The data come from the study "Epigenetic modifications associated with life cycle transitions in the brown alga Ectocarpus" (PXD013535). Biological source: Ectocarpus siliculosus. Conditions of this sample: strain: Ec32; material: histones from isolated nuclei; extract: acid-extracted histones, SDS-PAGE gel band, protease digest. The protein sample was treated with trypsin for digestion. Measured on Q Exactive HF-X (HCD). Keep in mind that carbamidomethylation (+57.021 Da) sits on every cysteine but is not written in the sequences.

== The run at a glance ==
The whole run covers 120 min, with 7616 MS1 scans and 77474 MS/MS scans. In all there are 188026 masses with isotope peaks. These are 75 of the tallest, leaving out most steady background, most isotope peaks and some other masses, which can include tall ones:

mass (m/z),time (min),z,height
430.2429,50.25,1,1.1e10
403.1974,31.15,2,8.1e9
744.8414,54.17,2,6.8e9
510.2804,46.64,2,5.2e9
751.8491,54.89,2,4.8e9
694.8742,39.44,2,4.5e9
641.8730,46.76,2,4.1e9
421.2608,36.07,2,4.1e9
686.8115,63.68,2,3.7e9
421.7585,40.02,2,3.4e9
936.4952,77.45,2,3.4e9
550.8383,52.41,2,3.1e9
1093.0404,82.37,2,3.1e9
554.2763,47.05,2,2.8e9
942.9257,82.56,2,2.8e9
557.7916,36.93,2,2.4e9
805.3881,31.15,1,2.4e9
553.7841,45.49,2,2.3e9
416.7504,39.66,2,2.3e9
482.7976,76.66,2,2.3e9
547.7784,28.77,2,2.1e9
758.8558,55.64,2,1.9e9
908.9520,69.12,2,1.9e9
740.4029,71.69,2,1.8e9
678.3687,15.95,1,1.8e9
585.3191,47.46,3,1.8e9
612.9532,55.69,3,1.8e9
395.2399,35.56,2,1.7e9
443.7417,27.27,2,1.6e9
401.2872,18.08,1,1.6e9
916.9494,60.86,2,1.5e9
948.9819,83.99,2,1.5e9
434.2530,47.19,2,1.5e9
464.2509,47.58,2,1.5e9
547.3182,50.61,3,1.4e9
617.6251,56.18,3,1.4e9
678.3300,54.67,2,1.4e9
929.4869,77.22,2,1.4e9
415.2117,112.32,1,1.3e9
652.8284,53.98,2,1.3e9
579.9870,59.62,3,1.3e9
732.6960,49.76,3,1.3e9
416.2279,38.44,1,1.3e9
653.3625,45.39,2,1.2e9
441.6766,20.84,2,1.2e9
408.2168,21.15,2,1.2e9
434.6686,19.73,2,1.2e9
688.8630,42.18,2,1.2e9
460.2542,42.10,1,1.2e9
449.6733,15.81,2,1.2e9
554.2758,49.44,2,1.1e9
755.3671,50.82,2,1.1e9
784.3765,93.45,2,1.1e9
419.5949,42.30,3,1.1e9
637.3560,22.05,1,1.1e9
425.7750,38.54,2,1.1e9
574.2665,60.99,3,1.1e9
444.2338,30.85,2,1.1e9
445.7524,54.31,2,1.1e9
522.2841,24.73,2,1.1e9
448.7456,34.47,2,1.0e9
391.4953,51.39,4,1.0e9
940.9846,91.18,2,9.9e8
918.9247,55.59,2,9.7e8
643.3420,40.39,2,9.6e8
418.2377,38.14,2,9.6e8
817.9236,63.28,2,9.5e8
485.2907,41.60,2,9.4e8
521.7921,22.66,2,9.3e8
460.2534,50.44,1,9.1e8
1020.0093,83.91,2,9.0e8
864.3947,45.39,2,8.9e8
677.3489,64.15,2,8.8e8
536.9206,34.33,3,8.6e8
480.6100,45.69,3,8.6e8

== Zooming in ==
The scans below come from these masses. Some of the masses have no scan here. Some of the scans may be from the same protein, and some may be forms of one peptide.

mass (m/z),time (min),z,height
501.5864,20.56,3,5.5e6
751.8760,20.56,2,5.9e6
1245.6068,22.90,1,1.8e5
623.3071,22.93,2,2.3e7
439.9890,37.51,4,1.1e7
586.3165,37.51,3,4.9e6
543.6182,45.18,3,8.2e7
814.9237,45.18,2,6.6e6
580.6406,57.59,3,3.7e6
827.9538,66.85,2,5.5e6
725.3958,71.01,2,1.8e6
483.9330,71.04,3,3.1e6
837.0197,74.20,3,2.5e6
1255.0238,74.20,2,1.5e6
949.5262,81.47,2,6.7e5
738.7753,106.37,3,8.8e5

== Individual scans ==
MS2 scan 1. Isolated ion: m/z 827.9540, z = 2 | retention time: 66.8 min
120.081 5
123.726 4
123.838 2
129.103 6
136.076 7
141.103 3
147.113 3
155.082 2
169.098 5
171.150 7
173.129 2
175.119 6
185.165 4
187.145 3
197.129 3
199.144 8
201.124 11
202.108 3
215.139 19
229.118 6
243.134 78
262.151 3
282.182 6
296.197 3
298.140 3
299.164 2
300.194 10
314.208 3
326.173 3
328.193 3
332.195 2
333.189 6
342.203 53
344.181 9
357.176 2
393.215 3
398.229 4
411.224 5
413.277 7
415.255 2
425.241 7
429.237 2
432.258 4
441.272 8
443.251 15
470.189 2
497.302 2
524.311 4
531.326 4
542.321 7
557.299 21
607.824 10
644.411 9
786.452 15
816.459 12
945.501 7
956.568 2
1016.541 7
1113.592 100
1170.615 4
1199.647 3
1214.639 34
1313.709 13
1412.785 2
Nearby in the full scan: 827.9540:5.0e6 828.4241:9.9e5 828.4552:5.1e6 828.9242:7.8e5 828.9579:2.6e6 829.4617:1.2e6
Leading candidate: LEVVTPAEGDIVVASR
Confidence: confident
Not ruled out: -
Annotated peaks:
ion	m/z
int. PA-CO	141.103
int. PA	169.098
int. VV-CO	171.150
int. VT-CO	173.129
y1	175.119
int. VV	199.144
int. VT	201.124
a2	215.139
int. EV	229.118
b2	243.134
y2	262.151
int. VVT-H2O	282.182
int. PAE	298.140
int. VVT	300.194
a3	314.208
y3	333.189
b3	342.203
a4	413.277
int. EVVT	429.237
y4	432.258
b4	441.272
int. PAEGD	470.189
b5-H2O	524.311
y5	531.326
b5	542.321
y11²⁺	557.299
y12²⁺	607.824
y6	644.411
y8	816.459
y9	945.501
y10	1016.541
y11	1113.592
y12	1214.639
y13	1313.709
y14	1412.785

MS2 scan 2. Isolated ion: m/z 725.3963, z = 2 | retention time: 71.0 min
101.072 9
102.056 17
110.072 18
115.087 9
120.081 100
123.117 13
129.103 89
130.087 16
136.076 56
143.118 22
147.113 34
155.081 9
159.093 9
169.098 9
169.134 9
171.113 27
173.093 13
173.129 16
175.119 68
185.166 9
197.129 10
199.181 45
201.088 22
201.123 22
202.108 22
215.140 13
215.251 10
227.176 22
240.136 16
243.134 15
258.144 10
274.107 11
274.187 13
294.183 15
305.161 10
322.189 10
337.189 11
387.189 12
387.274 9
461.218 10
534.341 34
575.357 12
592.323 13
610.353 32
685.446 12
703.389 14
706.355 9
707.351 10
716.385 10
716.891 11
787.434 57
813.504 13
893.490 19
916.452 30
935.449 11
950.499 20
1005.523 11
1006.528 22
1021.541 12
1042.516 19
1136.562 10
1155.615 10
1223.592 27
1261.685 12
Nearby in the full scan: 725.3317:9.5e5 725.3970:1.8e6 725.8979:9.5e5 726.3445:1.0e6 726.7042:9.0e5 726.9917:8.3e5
Leading candidate: TEGLRPFDIVFR
Confidence: probable
Not ruled out: -
Annotated peaks:
ion	m/z
immonium E	102.056
immonium F	120.081
y1	175.119
y2-NH3	305.161
y2	322.189
y4	534.341
y10²⁺	610.353
p-NH3²⁺	716.891
y7	893.490
b8	916.452

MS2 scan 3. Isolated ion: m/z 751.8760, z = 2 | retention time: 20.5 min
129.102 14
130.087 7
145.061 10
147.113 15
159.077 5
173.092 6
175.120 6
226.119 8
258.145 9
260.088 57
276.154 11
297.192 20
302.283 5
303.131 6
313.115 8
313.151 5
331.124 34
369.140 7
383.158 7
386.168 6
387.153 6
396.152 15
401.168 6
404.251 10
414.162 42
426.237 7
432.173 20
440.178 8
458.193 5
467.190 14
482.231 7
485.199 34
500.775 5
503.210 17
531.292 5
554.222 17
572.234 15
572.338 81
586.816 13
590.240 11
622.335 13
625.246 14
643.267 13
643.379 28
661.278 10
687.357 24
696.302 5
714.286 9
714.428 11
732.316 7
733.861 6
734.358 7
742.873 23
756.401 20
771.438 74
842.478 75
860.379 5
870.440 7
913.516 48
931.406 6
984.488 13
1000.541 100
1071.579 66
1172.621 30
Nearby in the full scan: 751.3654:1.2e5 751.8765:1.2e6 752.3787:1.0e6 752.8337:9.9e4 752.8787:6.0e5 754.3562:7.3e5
Leading candidate: SGDATASAAGAAPAKEK
Confidence: confident
Not ruled out: -
Annotated peaks:
ion	m/z
y1-H2O	129.102
y1-NH3	130.087
b2	145.061
y1	147.113
int. AS	159.077
int. AT	173.092
y2-H2O	258.145
b3	260.088
y2	276.154
int. PAK	297.192
a4	303.131
b4-H2O	313.115
b4	331.124
y3	404.251
b5-H2O	414.162
int. PAKE	426.237
b5	432.173
b6-H2O	485.199
y11²⁺	500.775
b6	503.210
b7-H2O	572.234
y5	572.338
y13²⁺	586.816
b7	590.240
y14²⁺	622.335
b8-H2O	643.267
y6	643.379
b8	661.278
b9	732.316
p-H2O²⁺	742.873
y8	771.438
y9	842.478
b11	860.379
y10	913.516
b12	931.406
y11	1000.541
y12	1071.579
y13	1172.621

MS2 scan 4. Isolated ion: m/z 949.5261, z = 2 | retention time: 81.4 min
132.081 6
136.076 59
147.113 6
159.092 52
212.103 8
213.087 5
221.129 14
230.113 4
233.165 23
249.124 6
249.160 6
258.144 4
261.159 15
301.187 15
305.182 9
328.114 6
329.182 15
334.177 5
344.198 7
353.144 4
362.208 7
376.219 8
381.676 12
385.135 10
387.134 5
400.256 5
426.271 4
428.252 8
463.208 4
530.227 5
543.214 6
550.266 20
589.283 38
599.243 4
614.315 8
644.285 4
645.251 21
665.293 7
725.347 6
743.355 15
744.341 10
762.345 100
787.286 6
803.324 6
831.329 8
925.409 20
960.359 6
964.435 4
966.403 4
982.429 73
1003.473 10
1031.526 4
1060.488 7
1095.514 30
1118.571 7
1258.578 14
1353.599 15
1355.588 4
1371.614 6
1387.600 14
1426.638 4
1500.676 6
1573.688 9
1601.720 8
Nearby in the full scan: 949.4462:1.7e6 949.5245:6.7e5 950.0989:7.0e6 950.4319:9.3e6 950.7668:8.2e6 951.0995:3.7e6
Leading candidate: VAAALLQLSPEEESILSK
Confidence: possible
Not ruled out: -
Annotated peaks:
ion	m/z
y1	147.113
b5	426.271
y9	1031.526
y10	1118.571

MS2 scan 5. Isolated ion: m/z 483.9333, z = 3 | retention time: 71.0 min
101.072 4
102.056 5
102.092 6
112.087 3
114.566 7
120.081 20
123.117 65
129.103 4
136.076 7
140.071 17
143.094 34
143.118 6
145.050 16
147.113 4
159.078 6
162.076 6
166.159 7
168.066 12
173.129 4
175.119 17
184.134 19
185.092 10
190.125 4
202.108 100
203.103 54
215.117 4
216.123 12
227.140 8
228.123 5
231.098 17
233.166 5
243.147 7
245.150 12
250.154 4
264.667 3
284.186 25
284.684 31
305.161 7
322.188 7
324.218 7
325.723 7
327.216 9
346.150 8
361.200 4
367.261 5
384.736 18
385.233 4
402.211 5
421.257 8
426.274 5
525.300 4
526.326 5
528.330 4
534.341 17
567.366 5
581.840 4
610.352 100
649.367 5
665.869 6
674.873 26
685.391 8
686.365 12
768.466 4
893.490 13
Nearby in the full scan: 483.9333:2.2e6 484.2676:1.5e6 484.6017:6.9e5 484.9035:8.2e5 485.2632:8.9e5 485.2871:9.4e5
Same neutral mass as scan 2, in a different charge state and at about the same time. The peaks in common include that scan's y1, y2, y4, y7 and y10²⁺.
Leading candidate: TEGLRPFDIVFR
Confidence: confident
Not ruled out: -
Annotated peaks:
ion	m/z
immonium E	102.056
immonium R-NH3	112.087
immonium F	120.081
y1	175.119
a2	203.103
b2	231.098
y2-NH3	305.161
y2	322.188
int. GLR	327.216
y3	421.257
y8²⁺	525.300
y4	534.341
y9²⁺	581.840
y10²⁺	610.352
y5	649.367
y11-H2O²⁺	665.869
y11²⁺	674.873
y7	893.490

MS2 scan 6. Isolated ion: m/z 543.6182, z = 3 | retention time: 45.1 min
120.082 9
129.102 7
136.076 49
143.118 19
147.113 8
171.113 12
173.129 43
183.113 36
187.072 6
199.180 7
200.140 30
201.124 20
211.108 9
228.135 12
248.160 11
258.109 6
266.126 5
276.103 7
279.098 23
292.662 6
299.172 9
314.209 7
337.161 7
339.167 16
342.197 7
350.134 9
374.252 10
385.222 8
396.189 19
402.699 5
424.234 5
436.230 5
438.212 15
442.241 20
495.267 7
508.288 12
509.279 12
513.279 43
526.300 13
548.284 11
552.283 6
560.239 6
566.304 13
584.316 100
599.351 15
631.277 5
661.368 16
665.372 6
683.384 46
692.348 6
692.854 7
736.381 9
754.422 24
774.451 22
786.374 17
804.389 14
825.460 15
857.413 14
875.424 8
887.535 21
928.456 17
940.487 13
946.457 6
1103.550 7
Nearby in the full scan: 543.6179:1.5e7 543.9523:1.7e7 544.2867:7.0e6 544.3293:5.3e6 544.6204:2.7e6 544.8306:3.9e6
Leading candidate: QVQGLYDAAVAAGHTK
Confidence: confident
Not ruled out: -
Annotated peaks:
ion	m/z
y1-H2O	129.102
immonium Y	136.076
int. GL-CO	143.118
y1	147.113
int. GL	171.113
int. DA	187.072
a2	200.140
b2-NH3	211.108
b2	228.135
y2	248.160
int. DAA	258.109
int. AGH	266.126
int. YD	279.098
y6²⁺	292.662
int. QGL	299.172
int. AAGH	337.161
b3-NH3	339.167
y7²⁺	342.197
int. YDA	350.134
y3	385.222
b4-NH3	396.189
y4-H2O	424.234
y4	442.241
y5-H2O	495.267
b5-H2O	508.288
y5	513.279
b5	526.300
y11²⁺	552.283
y6-H2O	566.304
y6	584.316
y7-H2O	665.372
y7	683.384
y14-NH3²⁺	692.854
y8	754.422
b7-H2O	786.374
b7	804.389
y9	825.460
b8-H2O	857.413
b8	875.424
b9-H2O	928.456
y10	940.487
b9	946.457
y11	1103.550
Another precursor seems to contribute: SIILITHYK [z=2] - b2 201.124, b3 314.209, y4 548.284, y5 661.368, y6 774.451, y7 887.535

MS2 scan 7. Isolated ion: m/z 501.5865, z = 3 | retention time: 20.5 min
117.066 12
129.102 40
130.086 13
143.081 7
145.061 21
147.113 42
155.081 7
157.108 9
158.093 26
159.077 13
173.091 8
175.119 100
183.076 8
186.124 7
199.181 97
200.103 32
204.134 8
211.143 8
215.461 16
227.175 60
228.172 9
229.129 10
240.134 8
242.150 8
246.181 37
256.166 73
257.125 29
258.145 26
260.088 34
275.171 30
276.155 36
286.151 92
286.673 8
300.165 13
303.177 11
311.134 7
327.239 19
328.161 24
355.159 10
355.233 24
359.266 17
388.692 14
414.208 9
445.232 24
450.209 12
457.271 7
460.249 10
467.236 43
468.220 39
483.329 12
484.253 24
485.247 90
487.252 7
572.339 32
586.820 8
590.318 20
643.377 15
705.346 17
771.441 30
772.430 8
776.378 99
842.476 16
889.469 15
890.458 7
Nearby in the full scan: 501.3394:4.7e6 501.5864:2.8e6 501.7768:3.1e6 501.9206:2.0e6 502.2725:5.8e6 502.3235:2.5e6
The same neutral mass as scan 3, in a different charge state and at about the same time. Recurring here: that scan's b3, y1, y2, y5, y6, y8, y9 and y13²⁺.
Leading candidate: SGDATASAAGAAPAKEK
Confidence: confident
Not ruled out: -
Annotated peaks:
ion	m/z
a2	117.066
y1-H2O	129.102
y1-NH3	130.086
b2	145.061
y1	147.113
y2-H2O	258.145
b3	260.088
y2	276.155
y5²⁺	286.673
y4-H2O	457.271
y5	572.339
y13²⁺	586.820
y6	643.377
y8	771.441
y9	842.476

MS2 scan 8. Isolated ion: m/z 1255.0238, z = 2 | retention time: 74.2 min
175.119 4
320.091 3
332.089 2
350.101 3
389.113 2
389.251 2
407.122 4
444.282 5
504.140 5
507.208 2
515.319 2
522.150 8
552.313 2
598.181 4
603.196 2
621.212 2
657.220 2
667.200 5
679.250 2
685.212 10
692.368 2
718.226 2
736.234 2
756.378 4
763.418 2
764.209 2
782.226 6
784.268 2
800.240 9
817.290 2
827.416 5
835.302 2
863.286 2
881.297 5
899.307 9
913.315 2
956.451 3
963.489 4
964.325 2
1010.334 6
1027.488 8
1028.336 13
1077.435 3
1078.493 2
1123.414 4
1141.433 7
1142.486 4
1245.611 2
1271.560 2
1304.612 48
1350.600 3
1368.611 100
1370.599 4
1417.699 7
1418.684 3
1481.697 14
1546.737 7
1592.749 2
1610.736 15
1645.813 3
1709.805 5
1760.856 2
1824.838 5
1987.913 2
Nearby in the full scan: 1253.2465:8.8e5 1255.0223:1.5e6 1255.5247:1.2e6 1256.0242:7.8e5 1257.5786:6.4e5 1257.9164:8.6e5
Leading candidate: DSM[+15.9949]GDYDVEIPEDAEAGM[+15.9949]YTIR
Confidence: confident
Not ruled out: -
Annotated peaks:
ion	m/z
y1	175.119
int. M[+15.9949]GD	320.091
b3-H2O	332.089
b3	350.101
b4-H2O	389.113
y3	389.251
b4	407.122
b5-H2O	504.140
int. YDVE	507.208
b5	522.150
y4	552.313
b6-CH4SO	621.212
a6	657.220
b6-H2O	667.200
b6	685.212
y6-CH4SO	692.368
y6	756.378
b7-H2O	782.226
b7	800.240
y7	827.416
b8-H2O	881.297
b8	899.307
y8	956.451
y9-CH4SO	963.489
b9-H2O	1010.334
y9	1027.488
b10-CH4SO	1077.435
b10-H2O	1123.414
b10	1141.433
y11	1271.560
y12-CH4SO	1304.612
y12-H2O	1350.600
y12	1368.611
y13-CH4SO	1417.699
y13	1481.697
y14-CH4SO	1546.737
y14	1610.736
y15-CH4SO	1645.813
y15	1709.805
y16	1824.838
y17	1987.913

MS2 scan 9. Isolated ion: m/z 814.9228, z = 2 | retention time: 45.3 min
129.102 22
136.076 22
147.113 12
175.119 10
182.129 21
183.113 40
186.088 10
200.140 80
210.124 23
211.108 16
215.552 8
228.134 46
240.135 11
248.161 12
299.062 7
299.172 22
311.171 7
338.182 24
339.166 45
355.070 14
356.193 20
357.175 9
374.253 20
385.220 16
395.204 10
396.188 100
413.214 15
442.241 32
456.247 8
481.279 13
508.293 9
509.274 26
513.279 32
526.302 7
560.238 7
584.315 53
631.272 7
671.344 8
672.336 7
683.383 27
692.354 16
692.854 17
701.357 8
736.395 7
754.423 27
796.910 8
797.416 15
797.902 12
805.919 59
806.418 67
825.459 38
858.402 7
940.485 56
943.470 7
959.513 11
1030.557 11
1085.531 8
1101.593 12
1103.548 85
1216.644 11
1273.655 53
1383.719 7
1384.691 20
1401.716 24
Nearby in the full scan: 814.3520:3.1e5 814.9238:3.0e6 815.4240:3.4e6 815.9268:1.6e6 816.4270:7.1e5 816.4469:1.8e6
The same neutral mass as scan 6, in a different charge state and at about the same time. The peaks in common include that scan's y4, y5, y6, y7, y8, y9, y10 and y11.
Leading candidate: QVQGLYDAAVAAGHTK
Confidence: confident
Not ruled out: -
Annotated peaks:
ion	m/z
y1-H2O	129.102
immonium Y	136.076
y1	147.113
int. QG	186.088
a2	200.140
b2-H2O	210.124
b2-NH3	211.108
b2	228.134
y2	248.161
int. QGL	299.172
b3-H2O	338.182
b3-NH3	339.166
b3	356.193
int. DAAV	357.175
y3	385.220
b4-H2O	395.204
b4-NH3	396.188
b4	413.214
y4	442.241
b5-H2O	508.293
b5-NH3	509.274
y5	513.279
b5	526.302
y6	584.315
b6-NH3	672.336
y7	683.383
y14-H2O²⁺	692.354
y14-NH3²⁺	692.854
y14²⁺	701.357
y8	754.423
p-H2O²⁺	805.919
p-NH3²⁺	806.418
y9	825.459
b8-NH3	858.402
y10	940.485
y11-H2O	1085.531
y11	1103.548
y12	1216.644
y13	1273.655
y14-NH3	1384.691
y14	1401.716

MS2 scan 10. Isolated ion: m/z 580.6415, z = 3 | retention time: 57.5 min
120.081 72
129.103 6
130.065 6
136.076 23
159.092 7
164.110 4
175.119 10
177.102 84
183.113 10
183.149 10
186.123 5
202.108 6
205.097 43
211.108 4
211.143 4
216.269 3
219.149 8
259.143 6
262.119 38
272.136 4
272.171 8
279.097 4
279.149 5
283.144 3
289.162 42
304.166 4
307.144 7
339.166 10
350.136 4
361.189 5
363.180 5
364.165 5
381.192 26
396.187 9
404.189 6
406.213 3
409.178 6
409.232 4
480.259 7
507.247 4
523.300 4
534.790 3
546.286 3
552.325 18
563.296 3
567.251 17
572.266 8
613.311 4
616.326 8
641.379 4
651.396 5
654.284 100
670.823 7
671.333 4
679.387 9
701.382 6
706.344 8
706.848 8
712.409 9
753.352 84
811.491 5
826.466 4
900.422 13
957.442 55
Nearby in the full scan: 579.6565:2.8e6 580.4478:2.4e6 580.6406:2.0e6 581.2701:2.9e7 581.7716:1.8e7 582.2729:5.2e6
Leading candidate: [-17.0265]-QVQGLYDAAVAAGHTKK
Confidence: probable
Not ruled out: -
Annotated peaks:
ion	m/z
y1-H2O	129.103
immonium Y	136.076
a2	183.113
b2	211.108
b3	339.166
b4	396.187
y11²⁺	534.790
y5-H2O	552.325
y12²⁺	616.326
y6	641.379
y14²⁺	701.382
y7	712.409
y8	811.491
Another precursor seems to contribute: GFGFVSYDNR [z=2] - y1 175.119, b2 205.097, b3 262.119, y2 289.162, y3 404.189, y4 567.251, y5 654.284, y6 753.352, y7 900.422, y8 957.442

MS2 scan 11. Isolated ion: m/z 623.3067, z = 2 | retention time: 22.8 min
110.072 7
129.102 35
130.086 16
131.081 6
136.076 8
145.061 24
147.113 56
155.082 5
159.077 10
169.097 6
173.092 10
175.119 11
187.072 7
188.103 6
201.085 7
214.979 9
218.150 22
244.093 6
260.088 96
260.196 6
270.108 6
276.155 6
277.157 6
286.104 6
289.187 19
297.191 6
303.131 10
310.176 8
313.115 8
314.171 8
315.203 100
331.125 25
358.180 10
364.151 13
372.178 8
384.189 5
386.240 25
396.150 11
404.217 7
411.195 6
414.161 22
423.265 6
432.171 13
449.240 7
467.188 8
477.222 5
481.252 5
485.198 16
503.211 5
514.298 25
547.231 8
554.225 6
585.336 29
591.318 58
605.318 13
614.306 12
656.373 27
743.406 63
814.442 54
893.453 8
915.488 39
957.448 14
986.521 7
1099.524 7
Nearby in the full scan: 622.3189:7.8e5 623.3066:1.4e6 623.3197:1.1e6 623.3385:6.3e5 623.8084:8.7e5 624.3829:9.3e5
Relative to scan 3, this peptide measures about 257.14 Da lighter. Recurring here: scan 3's b2, b3, b4, b5, b6 and y1. Shifted by that mass: that scan's y5 to 315.203 (y3 here), y6 to 386.240 (y4 here), y8 to 514.298 (y6 here), y9 to 585.336 (y7 here), y10 to 656.373 (y8 here).
Leading candidate: SGDATASAAGAAPAK
Confidence: confident
Not ruled out: -
Annotated peaks:
ion	m/z
y1-H2O	129.102
y1-NH3	130.086
int. AS-CO	131.081
b2	145.061
y1	147.113
int. AT-H2O	155.082
int. AS	159.077
int. AP	169.097
int. AT	173.092
int. DA	187.072
y2	218.150
int. GDA	244.093
b3	260.088
y3-H2O	297.191
a4	303.131
b4-H2O	313.115
y3	315.203
b4	331.125
y4	386.240
b5-H2O	414.161
b5	432.171
y11-H2O²⁺	449.240
b6-H2O	485.198
b6	503.211
y6	514.298
y7	585.336
p-H2O²⁺	614.306
y8	656.373
y9	743.406
y10	814.442
y11	915.488
y12	986.521

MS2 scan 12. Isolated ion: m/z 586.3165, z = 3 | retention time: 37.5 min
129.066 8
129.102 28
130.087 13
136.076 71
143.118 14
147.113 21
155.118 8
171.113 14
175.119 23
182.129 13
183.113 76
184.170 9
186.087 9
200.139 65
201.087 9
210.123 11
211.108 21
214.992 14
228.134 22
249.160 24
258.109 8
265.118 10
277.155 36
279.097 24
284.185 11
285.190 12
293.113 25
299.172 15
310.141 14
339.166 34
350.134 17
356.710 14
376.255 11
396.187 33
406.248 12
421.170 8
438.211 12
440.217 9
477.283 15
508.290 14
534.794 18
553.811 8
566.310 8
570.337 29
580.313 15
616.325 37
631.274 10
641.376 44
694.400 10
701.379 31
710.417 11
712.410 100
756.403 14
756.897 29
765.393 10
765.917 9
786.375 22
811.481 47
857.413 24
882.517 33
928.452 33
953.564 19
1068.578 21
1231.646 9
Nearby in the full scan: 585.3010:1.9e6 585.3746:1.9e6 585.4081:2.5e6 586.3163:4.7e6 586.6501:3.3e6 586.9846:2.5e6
Against scan 10, the neutral mass is about 17.03 Da heavier. Shared peaks include that scan's y6, y7, y8, y11²⁺, y12²⁺ and y14²⁺. Moved by the same mass: scan 10's b2 to 228.134.
Leading candidate: QVQGLYDAAVAAGHTKK
Confidence: confident
Not ruled out: -
Annotated peaks:
ion	m/z
int. AG	129.066
y1-H2O	129.102
y1-NH3	130.087
immonium Y	136.076
int. GL-CO	143.118
y1	147.113
int. GL	171.113
int. QG	186.087
a2	200.139
b2-H2O	210.123
b2-NH3	211.108
b2	228.134
int. DAA	258.109
y5-NH3²⁺	277.155
int. YD	279.097
int. QGL	299.172
b3-NH3	339.166
int. YDA	350.134
y7²⁺	356.710
y3	376.255
b4-NH3	396.187
y8²⁺	406.248
int. YDAA	421.170
y10²⁺	477.283
b5-H2O	508.290
y11²⁺	534.794
y5	570.337
p-H2O³⁺	580.313
y12²⁺	616.325
y6	641.376
y7-H2O	694.400
y14²⁺	701.379
y7	712.410
y15-H2O²⁺	756.403
y15-NH3²⁺	756.897
b7-H2O	786.375
y8	811.481
b8-H2O	857.413
y9	882.517
b9-H2O	928.452
y10	953.564
y11	1068.578
y12	1231.646

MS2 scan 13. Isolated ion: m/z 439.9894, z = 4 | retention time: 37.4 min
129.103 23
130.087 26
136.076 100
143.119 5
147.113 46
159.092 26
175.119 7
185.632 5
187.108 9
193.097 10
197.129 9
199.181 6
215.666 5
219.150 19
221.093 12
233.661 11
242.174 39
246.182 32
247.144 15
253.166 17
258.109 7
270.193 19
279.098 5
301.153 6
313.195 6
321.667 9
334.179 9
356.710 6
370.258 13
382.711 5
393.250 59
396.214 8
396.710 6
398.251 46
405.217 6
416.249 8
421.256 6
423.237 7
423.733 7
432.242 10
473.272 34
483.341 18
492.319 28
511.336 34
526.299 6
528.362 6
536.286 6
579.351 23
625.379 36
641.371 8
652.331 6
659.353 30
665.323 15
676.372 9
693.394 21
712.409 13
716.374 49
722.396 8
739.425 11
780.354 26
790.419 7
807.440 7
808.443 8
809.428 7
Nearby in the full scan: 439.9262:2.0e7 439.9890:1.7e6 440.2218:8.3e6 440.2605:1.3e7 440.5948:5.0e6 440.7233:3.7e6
The same neutral mass as scan 12, in a different charge state and at about the same time. Recurring here: scan 12's y1, y6, y7 and y7²⁺.
Leading candidate: QVQGLYDAAVAAGHTKK
Confidence: probable
Not ruled out: -
Annotated peaks:
ion	m/z
y1-H2O	129.103
y1-NH3	130.087
immonium Y	136.076
y1	147.113
y7²⁺	356.710
b5	526.299
y6	641.371
y7	712.409
Another precursor seems to contribute: LRQINNSVFVK [z=3] - y2 246.182, b2 270.193, y3 393.250, b3 398.251, y4 492.319, b4 511.336, y5 579.351, b5 625.379, y6 693.394, b6 739.425, y7 807.440

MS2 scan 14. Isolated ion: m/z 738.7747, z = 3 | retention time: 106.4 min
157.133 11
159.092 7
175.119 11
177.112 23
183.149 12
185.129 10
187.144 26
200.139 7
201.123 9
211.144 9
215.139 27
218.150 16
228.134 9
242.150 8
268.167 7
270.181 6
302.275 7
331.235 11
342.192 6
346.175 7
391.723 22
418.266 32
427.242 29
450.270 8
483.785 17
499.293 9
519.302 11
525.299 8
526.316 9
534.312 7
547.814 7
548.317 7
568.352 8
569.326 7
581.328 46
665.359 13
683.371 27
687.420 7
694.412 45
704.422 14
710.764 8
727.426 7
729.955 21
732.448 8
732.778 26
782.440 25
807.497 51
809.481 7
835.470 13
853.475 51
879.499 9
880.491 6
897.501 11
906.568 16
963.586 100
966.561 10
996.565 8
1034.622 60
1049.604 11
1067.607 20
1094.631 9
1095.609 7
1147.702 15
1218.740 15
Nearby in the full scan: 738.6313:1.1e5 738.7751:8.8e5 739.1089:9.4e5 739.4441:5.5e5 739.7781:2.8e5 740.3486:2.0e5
Leading candidate: LTPLGSIGSAVAIAGVLLYSLAK
Confidence: confident
Not ruled out: -
Annotated peaks:
ion	m/z
int. AI-CO	157.133
int. PL-CO	183.149
int. AI	185.129
a2	187.144
y2-H2O	200.139
y2-NH3	201.123
int. PL	211.144
b2	215.139
y2	218.150
int. AGV	228.134
int. AVA	242.150
int. PLG	268.167
int. GVL	270.181
y3	331.235
y4	418.266
int. PLGSIG	525.299
b6	569.326
y5	581.328
y6	694.412
y7	807.497
b10-H2O	879.499
b10	897.501
y8	906.568
y9	963.586
b11	996.565
y10	1034.622
b12-H2O	1049.604
b12	1067.607
y11	1147.702
y12	1218.740

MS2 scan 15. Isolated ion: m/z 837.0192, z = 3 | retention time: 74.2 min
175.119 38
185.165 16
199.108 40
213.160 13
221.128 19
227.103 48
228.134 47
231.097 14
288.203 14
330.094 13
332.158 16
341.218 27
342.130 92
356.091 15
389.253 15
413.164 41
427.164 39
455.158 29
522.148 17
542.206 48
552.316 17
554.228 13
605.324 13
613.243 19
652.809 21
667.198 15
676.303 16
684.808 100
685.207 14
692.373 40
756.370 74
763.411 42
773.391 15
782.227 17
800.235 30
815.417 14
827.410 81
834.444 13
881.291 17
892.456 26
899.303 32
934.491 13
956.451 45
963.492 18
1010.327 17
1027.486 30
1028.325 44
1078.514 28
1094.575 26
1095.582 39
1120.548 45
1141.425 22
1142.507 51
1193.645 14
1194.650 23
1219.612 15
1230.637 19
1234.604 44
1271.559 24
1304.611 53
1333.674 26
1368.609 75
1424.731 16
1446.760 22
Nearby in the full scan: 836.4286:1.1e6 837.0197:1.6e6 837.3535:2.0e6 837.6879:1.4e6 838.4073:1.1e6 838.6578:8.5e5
The same neutral mass as scan 8, in a different charge state and at about the same time. Shared peaks include scan 8's y3, y4, y6, y7, y8, y9, y11 and y12.
Leading candidate: DSM[+15.9949]GDYDVEIPEDAEAGM[+15.9949]YTIR
Confidence: confident
Not ruled out: -
Annotated peaks:
ion	m/z
y1	175.119
y2	288.203
int. PED	342.130
y3	389.253
int. PEDA	413.164
b5	522.148
int. PEDAE	542.206
y4	552.316
int. PEDAEA	613.243
y12-CH4SO²⁺	652.809
b6-H2O	667.198
y12-NH3²⁺	676.303
y12²⁺	684.808
b6	685.207
y6-CH4SO	692.373
y6	756.370
y7-CH4SO	763.411
b7-H2O	782.227
b7	800.235
y7	827.410
b8-H2O	881.291
y8-CH4SO	892.456
b8	899.303
y8	956.451
y9-CH4SO	963.492
b9-H2O	1010.327
y9	1027.486
y10-CH4SO	1078.514
b10	1141.425
y10	1142.507
y11	1271.559
y12-CH4SO	1304.611
y12	1368.609

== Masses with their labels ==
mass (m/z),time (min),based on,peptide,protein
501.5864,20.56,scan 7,SGDATASAAGAAPAKEK,Triose or hexose phosphate / phosphate translocator (D8LJY5)
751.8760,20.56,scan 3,SGDATASAAGAAPAKEK,Triose or hexose phosphate / phosphate translocator (D8LJY5)
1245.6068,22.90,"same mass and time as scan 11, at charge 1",SGDATASAAGAAPAK,Triose or hexose phosphate / phosphate translocator (D8LJY5)
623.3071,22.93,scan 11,SGDATASAAGAAPAK,Triose or hexose phosphate / phosphate translocator (D8LJY5)
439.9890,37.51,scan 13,QVQGLYDAAVAAGHTKK,Triose or hexose phosphate / phosphate translocator (D8LJY5)
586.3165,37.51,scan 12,QVQGLYDAAVAAGHTKK,Triose or hexose phosphate / phosphate translocator (D8LJY5)
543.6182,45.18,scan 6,QVQGLYDAAVAAGHTK,Triose or hexose phosphate / phosphate translocator (D8LJY5)
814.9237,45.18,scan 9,QVQGLYDAAVAAGHTK,Triose or hexose phosphate / phosphate translocator (D8LJY5)
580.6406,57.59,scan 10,[-17.0265]-QVQGLYDAAVAAGHTKK,Triose or hexose phosphate / phosphate translocator (D8LJY5)
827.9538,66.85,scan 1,LEVVTPAEGDIVVASR,EsV-1-163 (D8LI46)
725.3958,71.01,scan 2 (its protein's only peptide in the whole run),TEGLRPFDIVFR,Uncharacterized protein (D7FKI5) (rests on one peptide)
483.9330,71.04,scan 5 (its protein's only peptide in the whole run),TEGLRPFDIVFR,Uncharacterized protein (D7FKI5) (rests on one peptide)
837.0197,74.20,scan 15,DSM[+15.9949]GDYDVEIPEDAEAGM[+15.9949]YTIR,EsV-1-163 (D8LI46)
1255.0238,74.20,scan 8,DSM[+15.9949]GDYDVEIPEDAEAGM[+15.9949]YTIR,EsV-1-163 (D8LI46)
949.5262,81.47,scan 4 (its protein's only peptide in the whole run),VAAALLQLSPEEESILSK (uncertain),"NADH dehydrogenase [ubiquinone] 1 alpha subcomplex assembly factor 3 (D7FV73), if the peptide is right (rests on one peptide)"
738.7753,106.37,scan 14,LTPLGSIGSAVAIAGVLLYSLAK,Triose or hexose phosphate / phosphate translocator (D8LJY5)

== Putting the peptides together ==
- Scans 1, 8 and 15: 2 peptides of EsV-1-163 (Esi_0202_0014, D8LI46). These scans cover residues 8-23 and 194-215 of its 275 residues.
- Scans 3, 6, 7, 9, 10, 11, 12, 13 and 14: 5 peptides of Triose or hexose phosphate / phosphate translocator (Esi_0028_0030, D8LJY5). These scans cover residues 90-106, 313-329 and 384-406 of its 413 residues.